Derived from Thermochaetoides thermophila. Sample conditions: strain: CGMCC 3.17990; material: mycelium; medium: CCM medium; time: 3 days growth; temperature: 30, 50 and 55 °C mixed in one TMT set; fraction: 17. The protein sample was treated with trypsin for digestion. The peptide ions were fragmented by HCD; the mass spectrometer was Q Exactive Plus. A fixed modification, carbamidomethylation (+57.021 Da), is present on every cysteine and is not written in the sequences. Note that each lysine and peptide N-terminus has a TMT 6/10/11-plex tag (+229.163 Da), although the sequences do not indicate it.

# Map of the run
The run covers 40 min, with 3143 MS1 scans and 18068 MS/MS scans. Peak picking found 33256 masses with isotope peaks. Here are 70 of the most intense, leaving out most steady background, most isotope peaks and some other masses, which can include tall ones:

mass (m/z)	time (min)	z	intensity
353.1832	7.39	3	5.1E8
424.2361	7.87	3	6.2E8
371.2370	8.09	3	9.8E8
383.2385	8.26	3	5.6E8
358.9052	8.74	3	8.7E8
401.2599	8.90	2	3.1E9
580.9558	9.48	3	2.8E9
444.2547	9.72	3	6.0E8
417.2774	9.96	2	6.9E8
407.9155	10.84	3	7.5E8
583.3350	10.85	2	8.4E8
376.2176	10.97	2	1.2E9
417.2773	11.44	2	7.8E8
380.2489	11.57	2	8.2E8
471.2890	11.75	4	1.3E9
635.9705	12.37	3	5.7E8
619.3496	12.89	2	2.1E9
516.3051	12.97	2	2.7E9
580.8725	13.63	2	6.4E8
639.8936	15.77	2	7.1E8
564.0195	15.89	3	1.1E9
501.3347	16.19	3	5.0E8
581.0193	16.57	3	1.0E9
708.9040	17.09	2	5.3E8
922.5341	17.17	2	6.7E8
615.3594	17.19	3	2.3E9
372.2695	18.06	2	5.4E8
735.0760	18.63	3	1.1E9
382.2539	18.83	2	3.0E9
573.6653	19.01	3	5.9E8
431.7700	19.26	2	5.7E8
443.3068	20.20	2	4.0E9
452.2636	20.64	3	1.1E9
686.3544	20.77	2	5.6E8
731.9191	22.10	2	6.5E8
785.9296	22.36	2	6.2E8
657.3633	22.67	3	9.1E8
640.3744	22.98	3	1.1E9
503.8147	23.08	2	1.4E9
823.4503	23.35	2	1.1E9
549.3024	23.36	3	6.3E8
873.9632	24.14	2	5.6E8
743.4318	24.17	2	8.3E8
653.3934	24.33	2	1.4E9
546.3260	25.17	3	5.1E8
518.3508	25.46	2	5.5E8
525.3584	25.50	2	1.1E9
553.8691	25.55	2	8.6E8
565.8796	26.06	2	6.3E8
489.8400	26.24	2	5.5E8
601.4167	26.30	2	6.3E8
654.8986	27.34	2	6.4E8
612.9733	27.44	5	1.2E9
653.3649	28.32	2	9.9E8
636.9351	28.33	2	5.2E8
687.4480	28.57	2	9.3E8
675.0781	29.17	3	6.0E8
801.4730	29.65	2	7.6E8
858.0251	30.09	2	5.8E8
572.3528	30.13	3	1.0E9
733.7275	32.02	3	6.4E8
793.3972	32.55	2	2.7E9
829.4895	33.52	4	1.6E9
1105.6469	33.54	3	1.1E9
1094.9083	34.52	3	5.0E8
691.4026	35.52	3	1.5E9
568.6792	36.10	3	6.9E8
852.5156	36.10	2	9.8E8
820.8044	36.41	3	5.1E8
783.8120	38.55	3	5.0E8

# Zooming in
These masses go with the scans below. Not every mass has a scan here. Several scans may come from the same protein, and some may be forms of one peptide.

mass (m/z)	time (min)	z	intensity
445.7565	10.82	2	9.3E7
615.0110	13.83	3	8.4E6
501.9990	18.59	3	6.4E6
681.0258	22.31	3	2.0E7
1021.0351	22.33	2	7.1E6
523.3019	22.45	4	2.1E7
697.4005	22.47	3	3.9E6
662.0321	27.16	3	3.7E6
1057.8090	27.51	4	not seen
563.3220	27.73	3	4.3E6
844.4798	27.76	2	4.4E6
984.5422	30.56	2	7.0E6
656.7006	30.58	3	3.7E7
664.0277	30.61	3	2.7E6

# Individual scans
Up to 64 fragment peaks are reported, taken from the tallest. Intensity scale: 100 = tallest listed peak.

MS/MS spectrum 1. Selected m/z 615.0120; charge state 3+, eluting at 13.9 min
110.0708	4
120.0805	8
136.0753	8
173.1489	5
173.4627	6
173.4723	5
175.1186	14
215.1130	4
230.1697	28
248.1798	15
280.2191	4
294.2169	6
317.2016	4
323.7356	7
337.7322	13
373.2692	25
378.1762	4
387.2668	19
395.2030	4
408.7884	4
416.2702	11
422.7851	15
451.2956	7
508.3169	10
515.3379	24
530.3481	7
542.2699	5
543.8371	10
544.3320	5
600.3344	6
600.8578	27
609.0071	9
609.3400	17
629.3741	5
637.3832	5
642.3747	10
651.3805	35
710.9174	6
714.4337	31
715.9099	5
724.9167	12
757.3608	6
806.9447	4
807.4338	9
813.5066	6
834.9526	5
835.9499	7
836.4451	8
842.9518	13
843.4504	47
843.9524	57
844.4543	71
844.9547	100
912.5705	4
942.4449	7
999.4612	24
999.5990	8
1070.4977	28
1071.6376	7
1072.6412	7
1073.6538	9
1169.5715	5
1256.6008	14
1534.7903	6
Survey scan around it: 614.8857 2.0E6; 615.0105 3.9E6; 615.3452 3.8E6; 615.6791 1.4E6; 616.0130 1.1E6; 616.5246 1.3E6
Marked peaks:
mz,ion
175.1186,y1 +R
395.2030,y3 +YG
542.2699,y4 +F
757.3608,y6 +NT
942.4449,y9 +GGA
999.4612,y10 +G
1070.4977,y11 +A
1169.5715,y12 +V
1256.6008,y13 +S
294.2169,b1^2 +K
337.7322,b2^2 +S
387.2668,b3^2 +V
422.7851,b4^2 +A
451.2956,b5^2 +G
508.3169,b7^2 +GG
543.8371,b8^2 +A
600.8578,b9^2 +N
651.3805,b10^2 +T
724.9167,b11^2 +F
834.9526,b13^2 +YG
215.1130,y2-NH3
378.1762,y3-NH3
642.3747,b10-H2O^2
715.9099,b11-H2O^2
609.0071,parent-H2O^3
609.3400,parent-NH3^3
120.0805,imm F
136.0753,imm Y
230.1697,whole tag
Candidate: KSVAGGGANTFYGR (confidence 99%)

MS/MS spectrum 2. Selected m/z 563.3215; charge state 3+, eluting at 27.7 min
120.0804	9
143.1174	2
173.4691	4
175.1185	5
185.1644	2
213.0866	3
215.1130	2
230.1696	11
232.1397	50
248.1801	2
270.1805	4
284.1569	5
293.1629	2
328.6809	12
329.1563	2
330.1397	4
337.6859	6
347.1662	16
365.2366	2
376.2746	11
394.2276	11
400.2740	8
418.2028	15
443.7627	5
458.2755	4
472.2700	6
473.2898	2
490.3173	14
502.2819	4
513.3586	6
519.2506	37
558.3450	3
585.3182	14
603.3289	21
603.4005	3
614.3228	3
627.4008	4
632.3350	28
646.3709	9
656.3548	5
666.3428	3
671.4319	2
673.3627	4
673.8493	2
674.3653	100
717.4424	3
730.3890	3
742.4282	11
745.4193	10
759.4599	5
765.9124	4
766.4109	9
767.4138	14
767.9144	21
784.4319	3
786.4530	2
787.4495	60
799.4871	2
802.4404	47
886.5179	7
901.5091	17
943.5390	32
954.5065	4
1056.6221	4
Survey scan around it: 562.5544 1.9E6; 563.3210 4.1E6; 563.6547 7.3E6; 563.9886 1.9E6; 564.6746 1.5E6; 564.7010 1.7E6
Marked peaks:
mz,ion
175.1185,y1 +R
232.1397,y2 +G
347.1662,y3 +N(+0.98)
418.2028,y4 +A
519.2506,y5 +T
632.3350,y6 +L
745.4193,y7 +L
802.4404,y8 +G
901.5091,y9 +V
502.2819,b4
603.3289,b5 +T
674.3653,b6 +A
787.4495,b7 +I
886.5179,b8 +V
943.5390,b9 +G
1056.6221,b10 +L
215.1130,y2-NH3
329.1563,y3-H2O
330.1397,y3-NH3
614.3228,y6-H2O
784.4319,y8-H2O
585.3182,b5-H2O
656.3548,b6-H2O
646.3709,a6
759.4599,a7
270.1805,int. IVG
230.1696,whole tag
Candidate: AGGSTAIVGLLTAN(+0.98)GR (confidence 99%)

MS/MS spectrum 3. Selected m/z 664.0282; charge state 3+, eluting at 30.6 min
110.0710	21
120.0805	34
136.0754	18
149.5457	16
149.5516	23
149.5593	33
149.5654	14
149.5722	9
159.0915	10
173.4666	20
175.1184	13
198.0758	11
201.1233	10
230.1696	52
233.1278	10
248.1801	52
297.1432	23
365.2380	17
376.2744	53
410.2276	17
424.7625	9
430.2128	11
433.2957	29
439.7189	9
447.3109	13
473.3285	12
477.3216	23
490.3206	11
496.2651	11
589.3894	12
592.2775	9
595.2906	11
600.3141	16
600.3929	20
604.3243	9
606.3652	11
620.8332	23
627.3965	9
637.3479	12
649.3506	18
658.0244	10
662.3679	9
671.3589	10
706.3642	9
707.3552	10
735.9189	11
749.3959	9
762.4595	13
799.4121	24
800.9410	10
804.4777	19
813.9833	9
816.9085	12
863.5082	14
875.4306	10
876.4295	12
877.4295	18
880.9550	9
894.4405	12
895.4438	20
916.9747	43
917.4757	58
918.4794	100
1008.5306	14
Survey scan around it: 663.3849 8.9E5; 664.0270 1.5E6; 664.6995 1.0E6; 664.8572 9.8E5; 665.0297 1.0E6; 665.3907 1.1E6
Marked peaks: no ion series assigned
Candidate: no peptide assigned

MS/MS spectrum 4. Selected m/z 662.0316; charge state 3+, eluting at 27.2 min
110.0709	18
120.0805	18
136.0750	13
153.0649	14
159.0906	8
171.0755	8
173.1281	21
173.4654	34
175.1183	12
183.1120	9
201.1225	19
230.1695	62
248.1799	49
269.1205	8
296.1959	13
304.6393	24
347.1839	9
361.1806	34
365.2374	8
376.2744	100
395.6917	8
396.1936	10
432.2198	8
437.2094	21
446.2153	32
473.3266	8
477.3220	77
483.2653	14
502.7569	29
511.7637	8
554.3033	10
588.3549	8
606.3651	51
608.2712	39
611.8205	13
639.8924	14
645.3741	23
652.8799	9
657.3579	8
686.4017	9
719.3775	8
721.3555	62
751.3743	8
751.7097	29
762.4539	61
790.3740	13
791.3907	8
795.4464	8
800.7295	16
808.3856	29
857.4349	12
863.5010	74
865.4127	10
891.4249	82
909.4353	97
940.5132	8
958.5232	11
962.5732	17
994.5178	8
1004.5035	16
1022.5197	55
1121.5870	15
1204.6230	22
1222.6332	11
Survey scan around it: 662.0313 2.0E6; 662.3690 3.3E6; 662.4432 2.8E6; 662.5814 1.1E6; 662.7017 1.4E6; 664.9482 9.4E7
Marked peaks:
mz,ion
376.2744,y1 +K
477.3220,y2 +T
606.3651,y3 +E
762.4539,y5 +VG
863.5010,y6 +T
962.5732,y7 +V
608.2712,b3 +CM(+15.99)A
721.3555,b4 +L
808.3856,b5 +S
909.4353,b6 +T
1022.5197,b7 +L
1121.5870,b8 +V
1222.6332,b9 +T
588.3549,y3-H2O
645.3741,y4-H2O
657.3579,b4-CH4SO
790.3740,b5-H2O
891.4249,b6-H2O
958.5232,b7-CH4SO
1004.5035,b7-H2O
1204.6230,b9-H2O
994.5178,a7
173.1281,int. LS-CO
183.1120,int. LS-H2O
201.1225,int. LS
230.1695,whole tag
Candidate: CM(+15.99)ALSTLVTVGETK (confidence 99%)

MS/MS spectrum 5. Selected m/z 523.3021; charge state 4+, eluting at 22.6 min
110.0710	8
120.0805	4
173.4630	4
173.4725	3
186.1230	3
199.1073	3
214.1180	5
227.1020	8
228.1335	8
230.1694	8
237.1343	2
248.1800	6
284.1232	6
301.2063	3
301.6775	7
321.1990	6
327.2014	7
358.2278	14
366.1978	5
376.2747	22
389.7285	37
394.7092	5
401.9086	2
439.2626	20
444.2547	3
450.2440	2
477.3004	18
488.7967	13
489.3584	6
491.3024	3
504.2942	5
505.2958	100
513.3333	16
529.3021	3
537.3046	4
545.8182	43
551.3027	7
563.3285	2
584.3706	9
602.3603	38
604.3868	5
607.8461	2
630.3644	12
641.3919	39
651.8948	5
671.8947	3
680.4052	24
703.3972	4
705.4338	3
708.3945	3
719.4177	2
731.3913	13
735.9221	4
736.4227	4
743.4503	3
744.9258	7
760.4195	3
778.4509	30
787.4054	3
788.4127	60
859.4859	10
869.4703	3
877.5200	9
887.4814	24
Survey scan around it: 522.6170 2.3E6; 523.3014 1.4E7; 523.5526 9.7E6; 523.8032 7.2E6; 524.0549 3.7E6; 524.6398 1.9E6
Marked peaks:
mz,ion
376.2747,y1 +K
513.3333,y2 +H
584.3706,y3 +A
641.3919,y4 +G
321.1990,y4^2
778.4509,y5 +H
389.7285,y5^2
877.5200,y6 +V
439.2626,y6^2
488.7967,y7^2 +V
545.8182,y8^2 +N
401.9086,y9^3 +I
651.8948,y10^2 +V
680.4052,y11^2 +G
744.9258,y12^2 +E
529.3021,y13^3 +P
301.2063,b1 +A
358.2278,b2 +G
505.2958,b3 +F
731.3913,b5 +PE
788.4127,b6 +G
887.4814,b7 +V
537.3046,y8-NH3^2
671.8947,y11-NH3^2
735.9221,y12-H2O^2
869.4703,b7-H2O
477.3004,a3
703.3972,a5
760.4195,a6
859.4859,a7
186.1230,int. NV-CO
199.1073,int. PE-CO
214.1180,int. NV
227.1020,int. PE
228.1335,int. IN
237.1343,int. VH
284.1232,int. PEG
327.2014,int. VIN
450.2440,int. NVVH
110.0710,imm H
120.0805,imm F
230.1694,whole tag
736.4227,y12-H2O^2 M+1
Candidate: AGFPEGVINVVHGAHK (confidence 99%)

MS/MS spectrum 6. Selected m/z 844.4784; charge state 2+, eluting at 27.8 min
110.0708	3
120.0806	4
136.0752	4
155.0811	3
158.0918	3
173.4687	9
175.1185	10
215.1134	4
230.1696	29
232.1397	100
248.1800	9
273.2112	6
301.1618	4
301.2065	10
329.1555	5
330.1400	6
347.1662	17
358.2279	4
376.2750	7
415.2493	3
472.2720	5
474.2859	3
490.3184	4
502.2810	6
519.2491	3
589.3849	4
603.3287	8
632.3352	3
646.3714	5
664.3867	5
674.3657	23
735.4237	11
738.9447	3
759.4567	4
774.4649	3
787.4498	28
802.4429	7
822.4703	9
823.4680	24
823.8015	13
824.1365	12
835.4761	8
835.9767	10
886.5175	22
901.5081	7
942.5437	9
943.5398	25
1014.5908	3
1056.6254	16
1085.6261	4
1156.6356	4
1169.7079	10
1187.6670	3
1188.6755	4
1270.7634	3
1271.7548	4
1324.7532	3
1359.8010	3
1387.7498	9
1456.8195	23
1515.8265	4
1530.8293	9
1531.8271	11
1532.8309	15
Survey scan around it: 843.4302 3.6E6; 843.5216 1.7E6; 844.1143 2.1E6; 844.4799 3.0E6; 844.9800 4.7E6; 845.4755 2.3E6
The same neutral mass as scan 2, in a different charge state and at about the same time. Shared peaks include that scan's b10, y1, y2, y3, y5, y6, y8 and y9.
Marked peaks:
mz,ion
175.1185,y1 +R
232.1397,y2 +G
347.1662,y3 +N(+0.98)
519.2491,y5 +TA
632.3352,y6 +L
802.4429,y8 +GL
901.5081,y9 +V
1014.5908,y10 +I
1085.6261,y11 +A
1387.7498,y15
301.2065,b1 +A
358.2279,b2 +G
415.2493,b3 +G
502.2810,b4 +S
603.3287,b5 +T
674.3657,b6 +A
787.4498,b7 +I
886.5175,b8 +V
943.5398,b9 +G
1056.6254,b10 +L
1169.7079,b11 +L
1270.7634,b12 +T
1456.8195,b14 +AN(+0.98)
158.0918,y1-NH3
215.1134,y2-NH3
329.1555,y3-H2O
330.1400,y3-NH3
273.2112,a1
474.2859,a4
646.3714,a6
759.4567,a7
835.4761,parent-H2O^2
230.1696,whole tag
835.9767,parent-H2O^2 M+1
Candidate: AGGSTAIVGLLTAN(+0.98)GR (confidence 99%)

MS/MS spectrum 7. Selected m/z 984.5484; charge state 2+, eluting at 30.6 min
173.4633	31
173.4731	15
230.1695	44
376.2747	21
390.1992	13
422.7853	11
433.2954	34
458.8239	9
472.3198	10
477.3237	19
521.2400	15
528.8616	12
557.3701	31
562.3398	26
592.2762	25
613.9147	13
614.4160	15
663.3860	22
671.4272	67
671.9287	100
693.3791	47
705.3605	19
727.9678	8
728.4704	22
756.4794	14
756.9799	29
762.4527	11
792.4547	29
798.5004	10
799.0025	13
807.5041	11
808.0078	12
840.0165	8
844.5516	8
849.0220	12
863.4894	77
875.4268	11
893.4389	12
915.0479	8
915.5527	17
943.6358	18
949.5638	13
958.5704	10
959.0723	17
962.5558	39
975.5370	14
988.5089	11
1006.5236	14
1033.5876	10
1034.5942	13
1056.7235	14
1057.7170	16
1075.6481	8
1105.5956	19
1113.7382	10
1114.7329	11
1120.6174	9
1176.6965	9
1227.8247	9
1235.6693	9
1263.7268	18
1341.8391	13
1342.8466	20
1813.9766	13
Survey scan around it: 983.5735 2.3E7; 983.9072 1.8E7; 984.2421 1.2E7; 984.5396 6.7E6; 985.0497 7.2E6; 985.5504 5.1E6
Compared with scan 4, this peptide measures about 15.99 Da lighter. The peaks in common include that scan's y1, y2 and y5. Moved by the same mass: scan 4's b3 to 592.2762, b4 to 705.3605, b6 to 893.4389, b7 to 1006.5236, b8 to 1105.5956.
Marked peaks:
mz,ion
376.2747,y1 +K
477.3237,y2 +T
663.3860,y4 +GE
762.4527,y5 +V
1075.6481,y8 +LVT
1176.6965,y9 +T
1263.7268,y10 +S
390.1992,b1 +C
521.2400,b2 +M
592.2762,b3 +A
705.3605,b4 +L
893.4389,b6 +ST
1006.5236,b7 +L
1105.5956,b8 +V
875.4268,b6-H2O
988.5089,b7-H2O
975.5370,parent-H2O^2
230.1695,whole tag
Candidate: CMALSTLVTVGETK (confidence 99%)
Likely also present: VKGTVIGIDLGTTNSAVAVMEGK, charge 3, m/z 983.24; its peaks: y2 433.2954, y3 562.3398, y4 693.3791, b5 943.6358, y7 962.5558, y8 1033.5876, b7 1113.7382, y9 1120.6174, b9 1341.8391

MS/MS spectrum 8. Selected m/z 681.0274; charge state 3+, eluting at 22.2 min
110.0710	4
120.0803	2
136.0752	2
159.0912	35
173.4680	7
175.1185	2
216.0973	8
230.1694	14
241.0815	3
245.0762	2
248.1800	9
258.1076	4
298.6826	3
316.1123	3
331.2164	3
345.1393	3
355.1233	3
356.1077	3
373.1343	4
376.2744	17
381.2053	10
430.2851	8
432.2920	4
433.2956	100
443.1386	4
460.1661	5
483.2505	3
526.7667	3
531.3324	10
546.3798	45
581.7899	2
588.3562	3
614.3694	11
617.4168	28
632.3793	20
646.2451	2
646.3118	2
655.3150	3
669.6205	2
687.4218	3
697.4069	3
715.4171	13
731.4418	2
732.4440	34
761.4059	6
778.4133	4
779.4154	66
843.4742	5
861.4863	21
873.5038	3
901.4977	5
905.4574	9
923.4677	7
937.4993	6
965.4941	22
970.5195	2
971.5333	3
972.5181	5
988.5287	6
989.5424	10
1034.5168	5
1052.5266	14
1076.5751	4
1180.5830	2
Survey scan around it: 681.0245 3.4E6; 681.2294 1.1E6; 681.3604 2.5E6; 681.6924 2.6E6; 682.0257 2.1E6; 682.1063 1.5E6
Marked peaks:
mz,ion
376.2744,y1 +K
433.2956,y2 +G
546.3798,y3 +L
617.4168,y4 +A
732.4440,y5 +D
861.4863,y6 +E
989.5424,y7 +Q
1076.5751,y8 +S
331.2164,b1 +T
430.2851,b2 +V
531.3324,b3 +T
632.3793,b4 +T
779.4154,b5 +M(+15.99)
965.4941,b6 +W
1052.5266,b7 +S
1180.5830,b8 +Q
715.4171,y5-NH3
843.4742,y6-H2O
971.5333,y7-H2O
972.5181,y7-NH3
614.3694,b4-H2O
761.4059,b5-H2O
901.4977,b6-CH4SO
988.5287,b7-CH4SO
1034.5168,b7-H2O
937.4993,a6
216.0973,int. SQ
245.0762,int. ED
258.1076,int. QE
316.1123,int. EDA
345.1393,int. SQE
355.1233,int. QED-H2O
373.1343,int. QED
460.1661,int. SQED
159.0912,imm W
230.1694,whole tag
Candidate: TVTTM(+15.99)WSQEDALGK (confidence 99%)

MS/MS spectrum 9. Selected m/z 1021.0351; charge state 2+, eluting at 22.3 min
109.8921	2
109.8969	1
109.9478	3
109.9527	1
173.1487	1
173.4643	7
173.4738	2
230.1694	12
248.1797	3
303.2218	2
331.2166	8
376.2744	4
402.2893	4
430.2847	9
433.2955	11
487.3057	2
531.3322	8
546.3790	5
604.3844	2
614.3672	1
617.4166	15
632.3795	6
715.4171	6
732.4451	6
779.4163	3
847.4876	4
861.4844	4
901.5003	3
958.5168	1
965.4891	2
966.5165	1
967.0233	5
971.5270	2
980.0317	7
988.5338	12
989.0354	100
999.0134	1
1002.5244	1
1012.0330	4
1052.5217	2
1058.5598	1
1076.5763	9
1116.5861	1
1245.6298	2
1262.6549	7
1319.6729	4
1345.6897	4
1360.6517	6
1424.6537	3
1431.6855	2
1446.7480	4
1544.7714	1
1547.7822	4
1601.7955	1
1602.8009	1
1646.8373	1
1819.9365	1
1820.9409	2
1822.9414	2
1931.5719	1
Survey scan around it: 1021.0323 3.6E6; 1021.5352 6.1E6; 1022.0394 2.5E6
Same neutral mass as scan 8, in a different charge state and at about the same time. Shared peaks include that scan's b7, y1, y2, y3, y4, y5, y6 and y8.
Marked peaks:
mz,ion
376.2744,y1 +K
433.2955,y2 +G
546.3790,y3 +L
617.4166,y4 +A
732.4451,y5 +D
861.4844,y6 +E
1076.5763,y8 +SQ
1262.6549,y9 +W
331.2166,b1 +T
430.2847,b2 +V
531.3322,b3 +T
632.3795,b4 +T
779.4163,b5 +M(+15.99)
965.4891,b6 +W
1052.5217,b7 +S
1424.6537,b10 +QED
715.4171,y5-NH3
971.5270,y7-H2O
1058.5598,y8-H2O
1245.6298,y9-NH3
1345.6897,y10-CH4SO
1547.7822,y12-CH4SO
614.3672,b4-H2O
901.5003,b6-CH4SO
1116.5861,b8-CH4SO
1360.6517,b10-CH4SO
1431.6855,b11-CH4SO
1544.7714,b12-CH4SO
1601.7955,b13-CH4SO
303.2218,a1
402.2893,a2
604.3844,a4
989.0354,parent-CH4SO^2
1012.0330,parent-H2O^2
230.1694,whole tag
1602.8009,b13-CH4SO M+1
Candidate: TVTTM(+15.99)WSQEDALGK (confidence 99%)

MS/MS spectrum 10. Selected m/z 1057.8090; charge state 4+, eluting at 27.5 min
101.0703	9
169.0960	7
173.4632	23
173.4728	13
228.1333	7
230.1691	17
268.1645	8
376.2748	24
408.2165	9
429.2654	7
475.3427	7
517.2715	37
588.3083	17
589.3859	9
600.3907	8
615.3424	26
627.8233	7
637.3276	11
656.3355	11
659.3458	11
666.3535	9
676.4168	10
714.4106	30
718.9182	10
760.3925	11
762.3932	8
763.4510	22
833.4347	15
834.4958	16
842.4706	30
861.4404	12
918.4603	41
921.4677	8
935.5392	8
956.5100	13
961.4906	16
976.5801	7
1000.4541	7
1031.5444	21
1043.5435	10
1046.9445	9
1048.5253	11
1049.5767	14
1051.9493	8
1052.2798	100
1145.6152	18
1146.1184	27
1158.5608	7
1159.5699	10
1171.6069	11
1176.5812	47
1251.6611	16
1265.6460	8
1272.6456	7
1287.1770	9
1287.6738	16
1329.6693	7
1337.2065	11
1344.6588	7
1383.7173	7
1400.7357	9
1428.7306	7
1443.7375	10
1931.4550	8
Marked peaks:
mz,ion
376.2748,y1 +K
475.3427,y2 +V
589.3859,y3 +N
676.4168,y4 +S
763.4510,y5 +S
935.5392,y7 +TA
1049.5767,y8 +N
1145.6152,y18^2
1251.6611,y20^2 +PD
1287.1770,y21^2 +A
1400.7357,y23^2 +QV
429.2654,b3 +AGA
615.3424,b4 +W
714.4106,b5 +V
842.4706,b6 +Q
956.5100,b7 +N
1043.5435,b8 +S
1171.6069,b9 +Q
1272.6456,b10 +T
1329.6693,b11 +G
1428.7306,b12 +V
268.1645,int. VAP
101.0703,imm Q
230.1691,whole tag
1146.1184,y18^2 M+1
1287.6738,y21^2 M+1
Candidate: AGAWVQNSQTGVQVAPDLRPFTQLQQENTASSNVK (confidence 99%)

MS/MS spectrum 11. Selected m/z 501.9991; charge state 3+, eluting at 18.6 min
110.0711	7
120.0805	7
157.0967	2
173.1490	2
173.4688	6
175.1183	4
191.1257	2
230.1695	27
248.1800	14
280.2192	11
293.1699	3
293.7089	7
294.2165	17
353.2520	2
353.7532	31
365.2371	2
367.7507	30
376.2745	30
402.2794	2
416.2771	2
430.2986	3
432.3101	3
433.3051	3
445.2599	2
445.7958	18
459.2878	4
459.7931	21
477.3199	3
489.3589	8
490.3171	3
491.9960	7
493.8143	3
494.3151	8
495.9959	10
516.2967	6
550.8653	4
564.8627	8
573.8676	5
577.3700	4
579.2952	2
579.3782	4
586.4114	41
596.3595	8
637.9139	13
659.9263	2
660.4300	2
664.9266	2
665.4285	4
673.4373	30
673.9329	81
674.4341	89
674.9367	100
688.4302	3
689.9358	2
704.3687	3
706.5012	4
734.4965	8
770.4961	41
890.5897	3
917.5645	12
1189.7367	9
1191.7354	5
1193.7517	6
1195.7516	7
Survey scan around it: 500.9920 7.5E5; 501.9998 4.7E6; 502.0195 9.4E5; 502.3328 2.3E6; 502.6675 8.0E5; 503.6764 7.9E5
Marked peaks:
mz,ion
376.2745,y1 +K
489.3589,y2 +I
586.4114,y3 +P
293.7089,y3^2
673.4373,y4 +S
770.4961,y5 +P
917.5645,y6 +F
459.2878,y6^2
294.2165,b1^2 +K
734.4965,b2 +F
367.7507,b2^2
416.2771,b3^2 +P
459.7931,b4^2 +S
564.8627,b6^2 +PI
706.5012,a2
495.9959,parent-H2O^3
120.0805,imm F
230.1695,whole tag
Candidate: KFPSPIK (confidence 99%)

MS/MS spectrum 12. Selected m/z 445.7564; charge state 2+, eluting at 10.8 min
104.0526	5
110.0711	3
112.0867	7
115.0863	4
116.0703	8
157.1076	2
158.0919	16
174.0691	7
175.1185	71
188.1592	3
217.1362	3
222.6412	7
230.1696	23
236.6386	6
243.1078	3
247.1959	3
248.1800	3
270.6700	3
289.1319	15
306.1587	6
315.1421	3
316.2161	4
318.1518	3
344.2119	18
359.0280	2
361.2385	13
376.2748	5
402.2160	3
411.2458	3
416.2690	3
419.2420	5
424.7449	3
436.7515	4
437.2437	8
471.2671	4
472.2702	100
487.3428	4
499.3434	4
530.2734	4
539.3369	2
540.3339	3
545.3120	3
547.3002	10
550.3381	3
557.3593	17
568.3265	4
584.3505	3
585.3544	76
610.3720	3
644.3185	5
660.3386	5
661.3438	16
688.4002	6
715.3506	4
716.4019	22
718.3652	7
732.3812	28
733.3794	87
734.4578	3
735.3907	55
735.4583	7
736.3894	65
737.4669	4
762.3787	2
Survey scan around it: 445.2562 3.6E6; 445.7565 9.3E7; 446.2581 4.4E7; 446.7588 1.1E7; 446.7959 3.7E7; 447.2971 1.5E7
Marked peaks: no ion series assigned
Candidate: not identified

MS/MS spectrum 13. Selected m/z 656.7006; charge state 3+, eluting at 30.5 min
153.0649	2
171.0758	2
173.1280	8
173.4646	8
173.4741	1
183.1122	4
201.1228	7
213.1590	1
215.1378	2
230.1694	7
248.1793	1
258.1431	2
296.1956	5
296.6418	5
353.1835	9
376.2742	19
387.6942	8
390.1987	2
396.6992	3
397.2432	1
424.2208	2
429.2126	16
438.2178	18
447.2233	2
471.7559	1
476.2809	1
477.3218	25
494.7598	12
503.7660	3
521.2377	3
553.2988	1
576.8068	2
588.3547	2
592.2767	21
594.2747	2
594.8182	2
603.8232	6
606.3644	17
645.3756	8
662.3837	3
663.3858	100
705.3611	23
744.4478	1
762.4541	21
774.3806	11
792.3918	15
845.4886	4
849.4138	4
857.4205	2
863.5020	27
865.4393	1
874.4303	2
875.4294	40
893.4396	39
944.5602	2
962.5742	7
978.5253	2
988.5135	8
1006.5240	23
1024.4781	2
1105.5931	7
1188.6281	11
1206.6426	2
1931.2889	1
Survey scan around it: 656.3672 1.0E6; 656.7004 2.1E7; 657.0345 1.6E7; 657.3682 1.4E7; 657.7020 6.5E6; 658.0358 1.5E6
Same neutral mass as scan 7, at another charge and at about the same time. Recurring here: scan 7's b4, b6, b7, b8, y1, y2, y4 and y5.
Marked peaks:
mz,ion
376.2742,y1 +K
477.3218,y2 +T
606.3644,y3 +E
663.3858,y4 +G
762.4541,y5 +V
863.5020,y6 +T
962.5742,y7 +V
390.1987,b1 +C
521.2377,b2 +M
592.2767,b3 +A
705.3611,b4 +L
792.3918,b5 +S
893.4396,b6 +T
1006.5240,b7 +L
1105.5931,b8 +V
1206.6426,b9 +T
588.3547,y3-H2O
645.3756,y4-H2O
744.4478,y5-H2O
845.4886,y6-H2O
944.5602,y7-H2O
774.3806,b5-H2O
875.4294,b6-H2O
988.5135,b7-H2O
1188.6281,b9-H2O
865.4393,a6
978.5253,a7
173.1280,int. LS-CO
183.1122,int. LS-H2O
201.1228,int. LS
213.1590,int. LV
215.1378,int. TL
258.1431,int. TVG
230.1694,whole tag
Candidate: CMALSTLVTVGETK (confidence 99%)

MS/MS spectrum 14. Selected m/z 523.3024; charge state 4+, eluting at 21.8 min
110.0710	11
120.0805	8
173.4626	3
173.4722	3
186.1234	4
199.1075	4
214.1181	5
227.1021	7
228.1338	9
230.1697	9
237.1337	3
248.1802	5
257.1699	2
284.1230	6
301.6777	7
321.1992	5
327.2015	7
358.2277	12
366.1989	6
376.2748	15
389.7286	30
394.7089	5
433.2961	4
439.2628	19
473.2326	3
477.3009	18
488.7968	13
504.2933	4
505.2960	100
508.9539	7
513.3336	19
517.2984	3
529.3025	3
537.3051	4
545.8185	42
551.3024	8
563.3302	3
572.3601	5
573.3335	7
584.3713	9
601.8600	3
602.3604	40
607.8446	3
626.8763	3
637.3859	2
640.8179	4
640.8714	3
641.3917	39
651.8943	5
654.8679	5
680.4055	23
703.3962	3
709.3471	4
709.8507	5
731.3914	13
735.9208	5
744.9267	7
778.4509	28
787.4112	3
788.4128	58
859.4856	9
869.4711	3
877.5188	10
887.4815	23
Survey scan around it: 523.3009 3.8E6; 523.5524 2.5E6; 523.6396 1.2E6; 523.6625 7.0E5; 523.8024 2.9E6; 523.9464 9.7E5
Same precursor as scan 5. The peaks in common include scan 5's y6, y6^2, y7^2, y8^2, y10^2, y11^2, y12^2 and y13^3.
Marked peaks:
mz,ion
376.2748,y1 +K
513.3336,y2 +H
257.1699,y2^2
584.3713,y3 +A
641.3917,y4 +G
321.1992,y4^2
778.4509,y5 +H
389.7286,y5^2
877.5188,y6 +V
439.2628,y6^2
488.7968,y7^2 +V
545.8185,y8^2 +N
651.8943,y10^2 +VI
680.4055,y11^2 +G
744.9267,y12^2 +E
529.3025,y13^3 +P
358.2277,b2 +AG
505.2960,b3 +F
731.3914,b5 +PE
788.4128,b6 +G
887.4815,b7 +V
537.3051,y8-NH3^2
735.9208,y12-H2O^2
869.4711,b7-H2O
477.3009,a3
703.3962,a5
859.4856,a7
186.1234,int. NV-CO
199.1075,int. PE-CO
214.1181,int. NV
227.1021,int. PE
228.1338,int. IN
237.1337,int. VH
284.1230,int. PEG
327.2015,int. VIN
110.0710,imm H
120.0805,imm F
230.1697,whole tag
Candidate: AGFPEGVINVVHGAHK (confidence 99%)

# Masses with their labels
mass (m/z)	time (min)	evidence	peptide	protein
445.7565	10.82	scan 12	unknown	-
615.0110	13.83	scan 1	KSVAGGGANTFYGR	methylmalonate-semialdehyde dehydrogenase (CoA acylating) (G0SBH5)
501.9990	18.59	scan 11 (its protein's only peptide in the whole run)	KFPSPIK	Uncharacterized protein (G0SB54) (rests on one peptide)
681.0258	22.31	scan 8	TVTTM(+15.99)WSQEDALGK	methylmalonate-semialdehyde dehydrogenase (CoA acylating) (G0SBH5)
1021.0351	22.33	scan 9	TVTTM(+15.99)WSQEDALGK	methylmalonate-semialdehyde dehydrogenase (CoA acylating) (G0SBH5)
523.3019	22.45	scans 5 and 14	AGFPEGVINVVHGAHK	methylmalonate-semialdehyde dehydrogenase (CoA acylating) (G0SBH5)
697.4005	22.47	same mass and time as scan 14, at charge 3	AGFPEGVINVVHGAHK	methylmalonate-semialdehyde dehydrogenase (CoA acylating) (G0SBH5)
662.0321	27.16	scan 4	CM(+15.99)ALSTLVTVGETK	methylmalonate-semialdehyde dehydrogenase (CoA acylating) (G0SBH5)
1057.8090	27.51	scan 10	AGAWVQNSQTGVQVAPDLRPFTQLQQENTASSNVK	Protein phosphatase (G0SF61)
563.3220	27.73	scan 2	AGGSTAIVGLLTAN(+0.98)GR	Protein phosphatase (G0SF61)
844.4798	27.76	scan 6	AGGSTAIVGLLTAN(+0.98)GR	Protein phosphatase (G0SF61)
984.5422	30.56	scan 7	CMALSTLVTVGETK	methylmalonate-semialdehyde dehydrogenase (CoA acylating) (G0SBH5)
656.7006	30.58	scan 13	CMALSTLVTVGETK	methylmalonate-semialdehyde dehydrogenase (CoA acylating) (G0SBH5)
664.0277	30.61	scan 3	unknown	-

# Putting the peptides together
- Scans 1, 4, 5, 7, 8, 9, 13 and 14: 4 peptides of methylmalonate-semialdehyde dehydrogenase (CoA acylating) (CTHT_0053600, G0SBH5, Chaetomium thermophilum). These scans cover residues 281-296, 370-383, 542-555 and 566-579 of its 589 residues.
- Scans 2, 6 and 10: 2 peptides of Protein phosphatase (CTHT_0060920, G0SF61, Chaetomium thermophilum). These scans cover residues 203-218 and 320-354 of its 433 residues.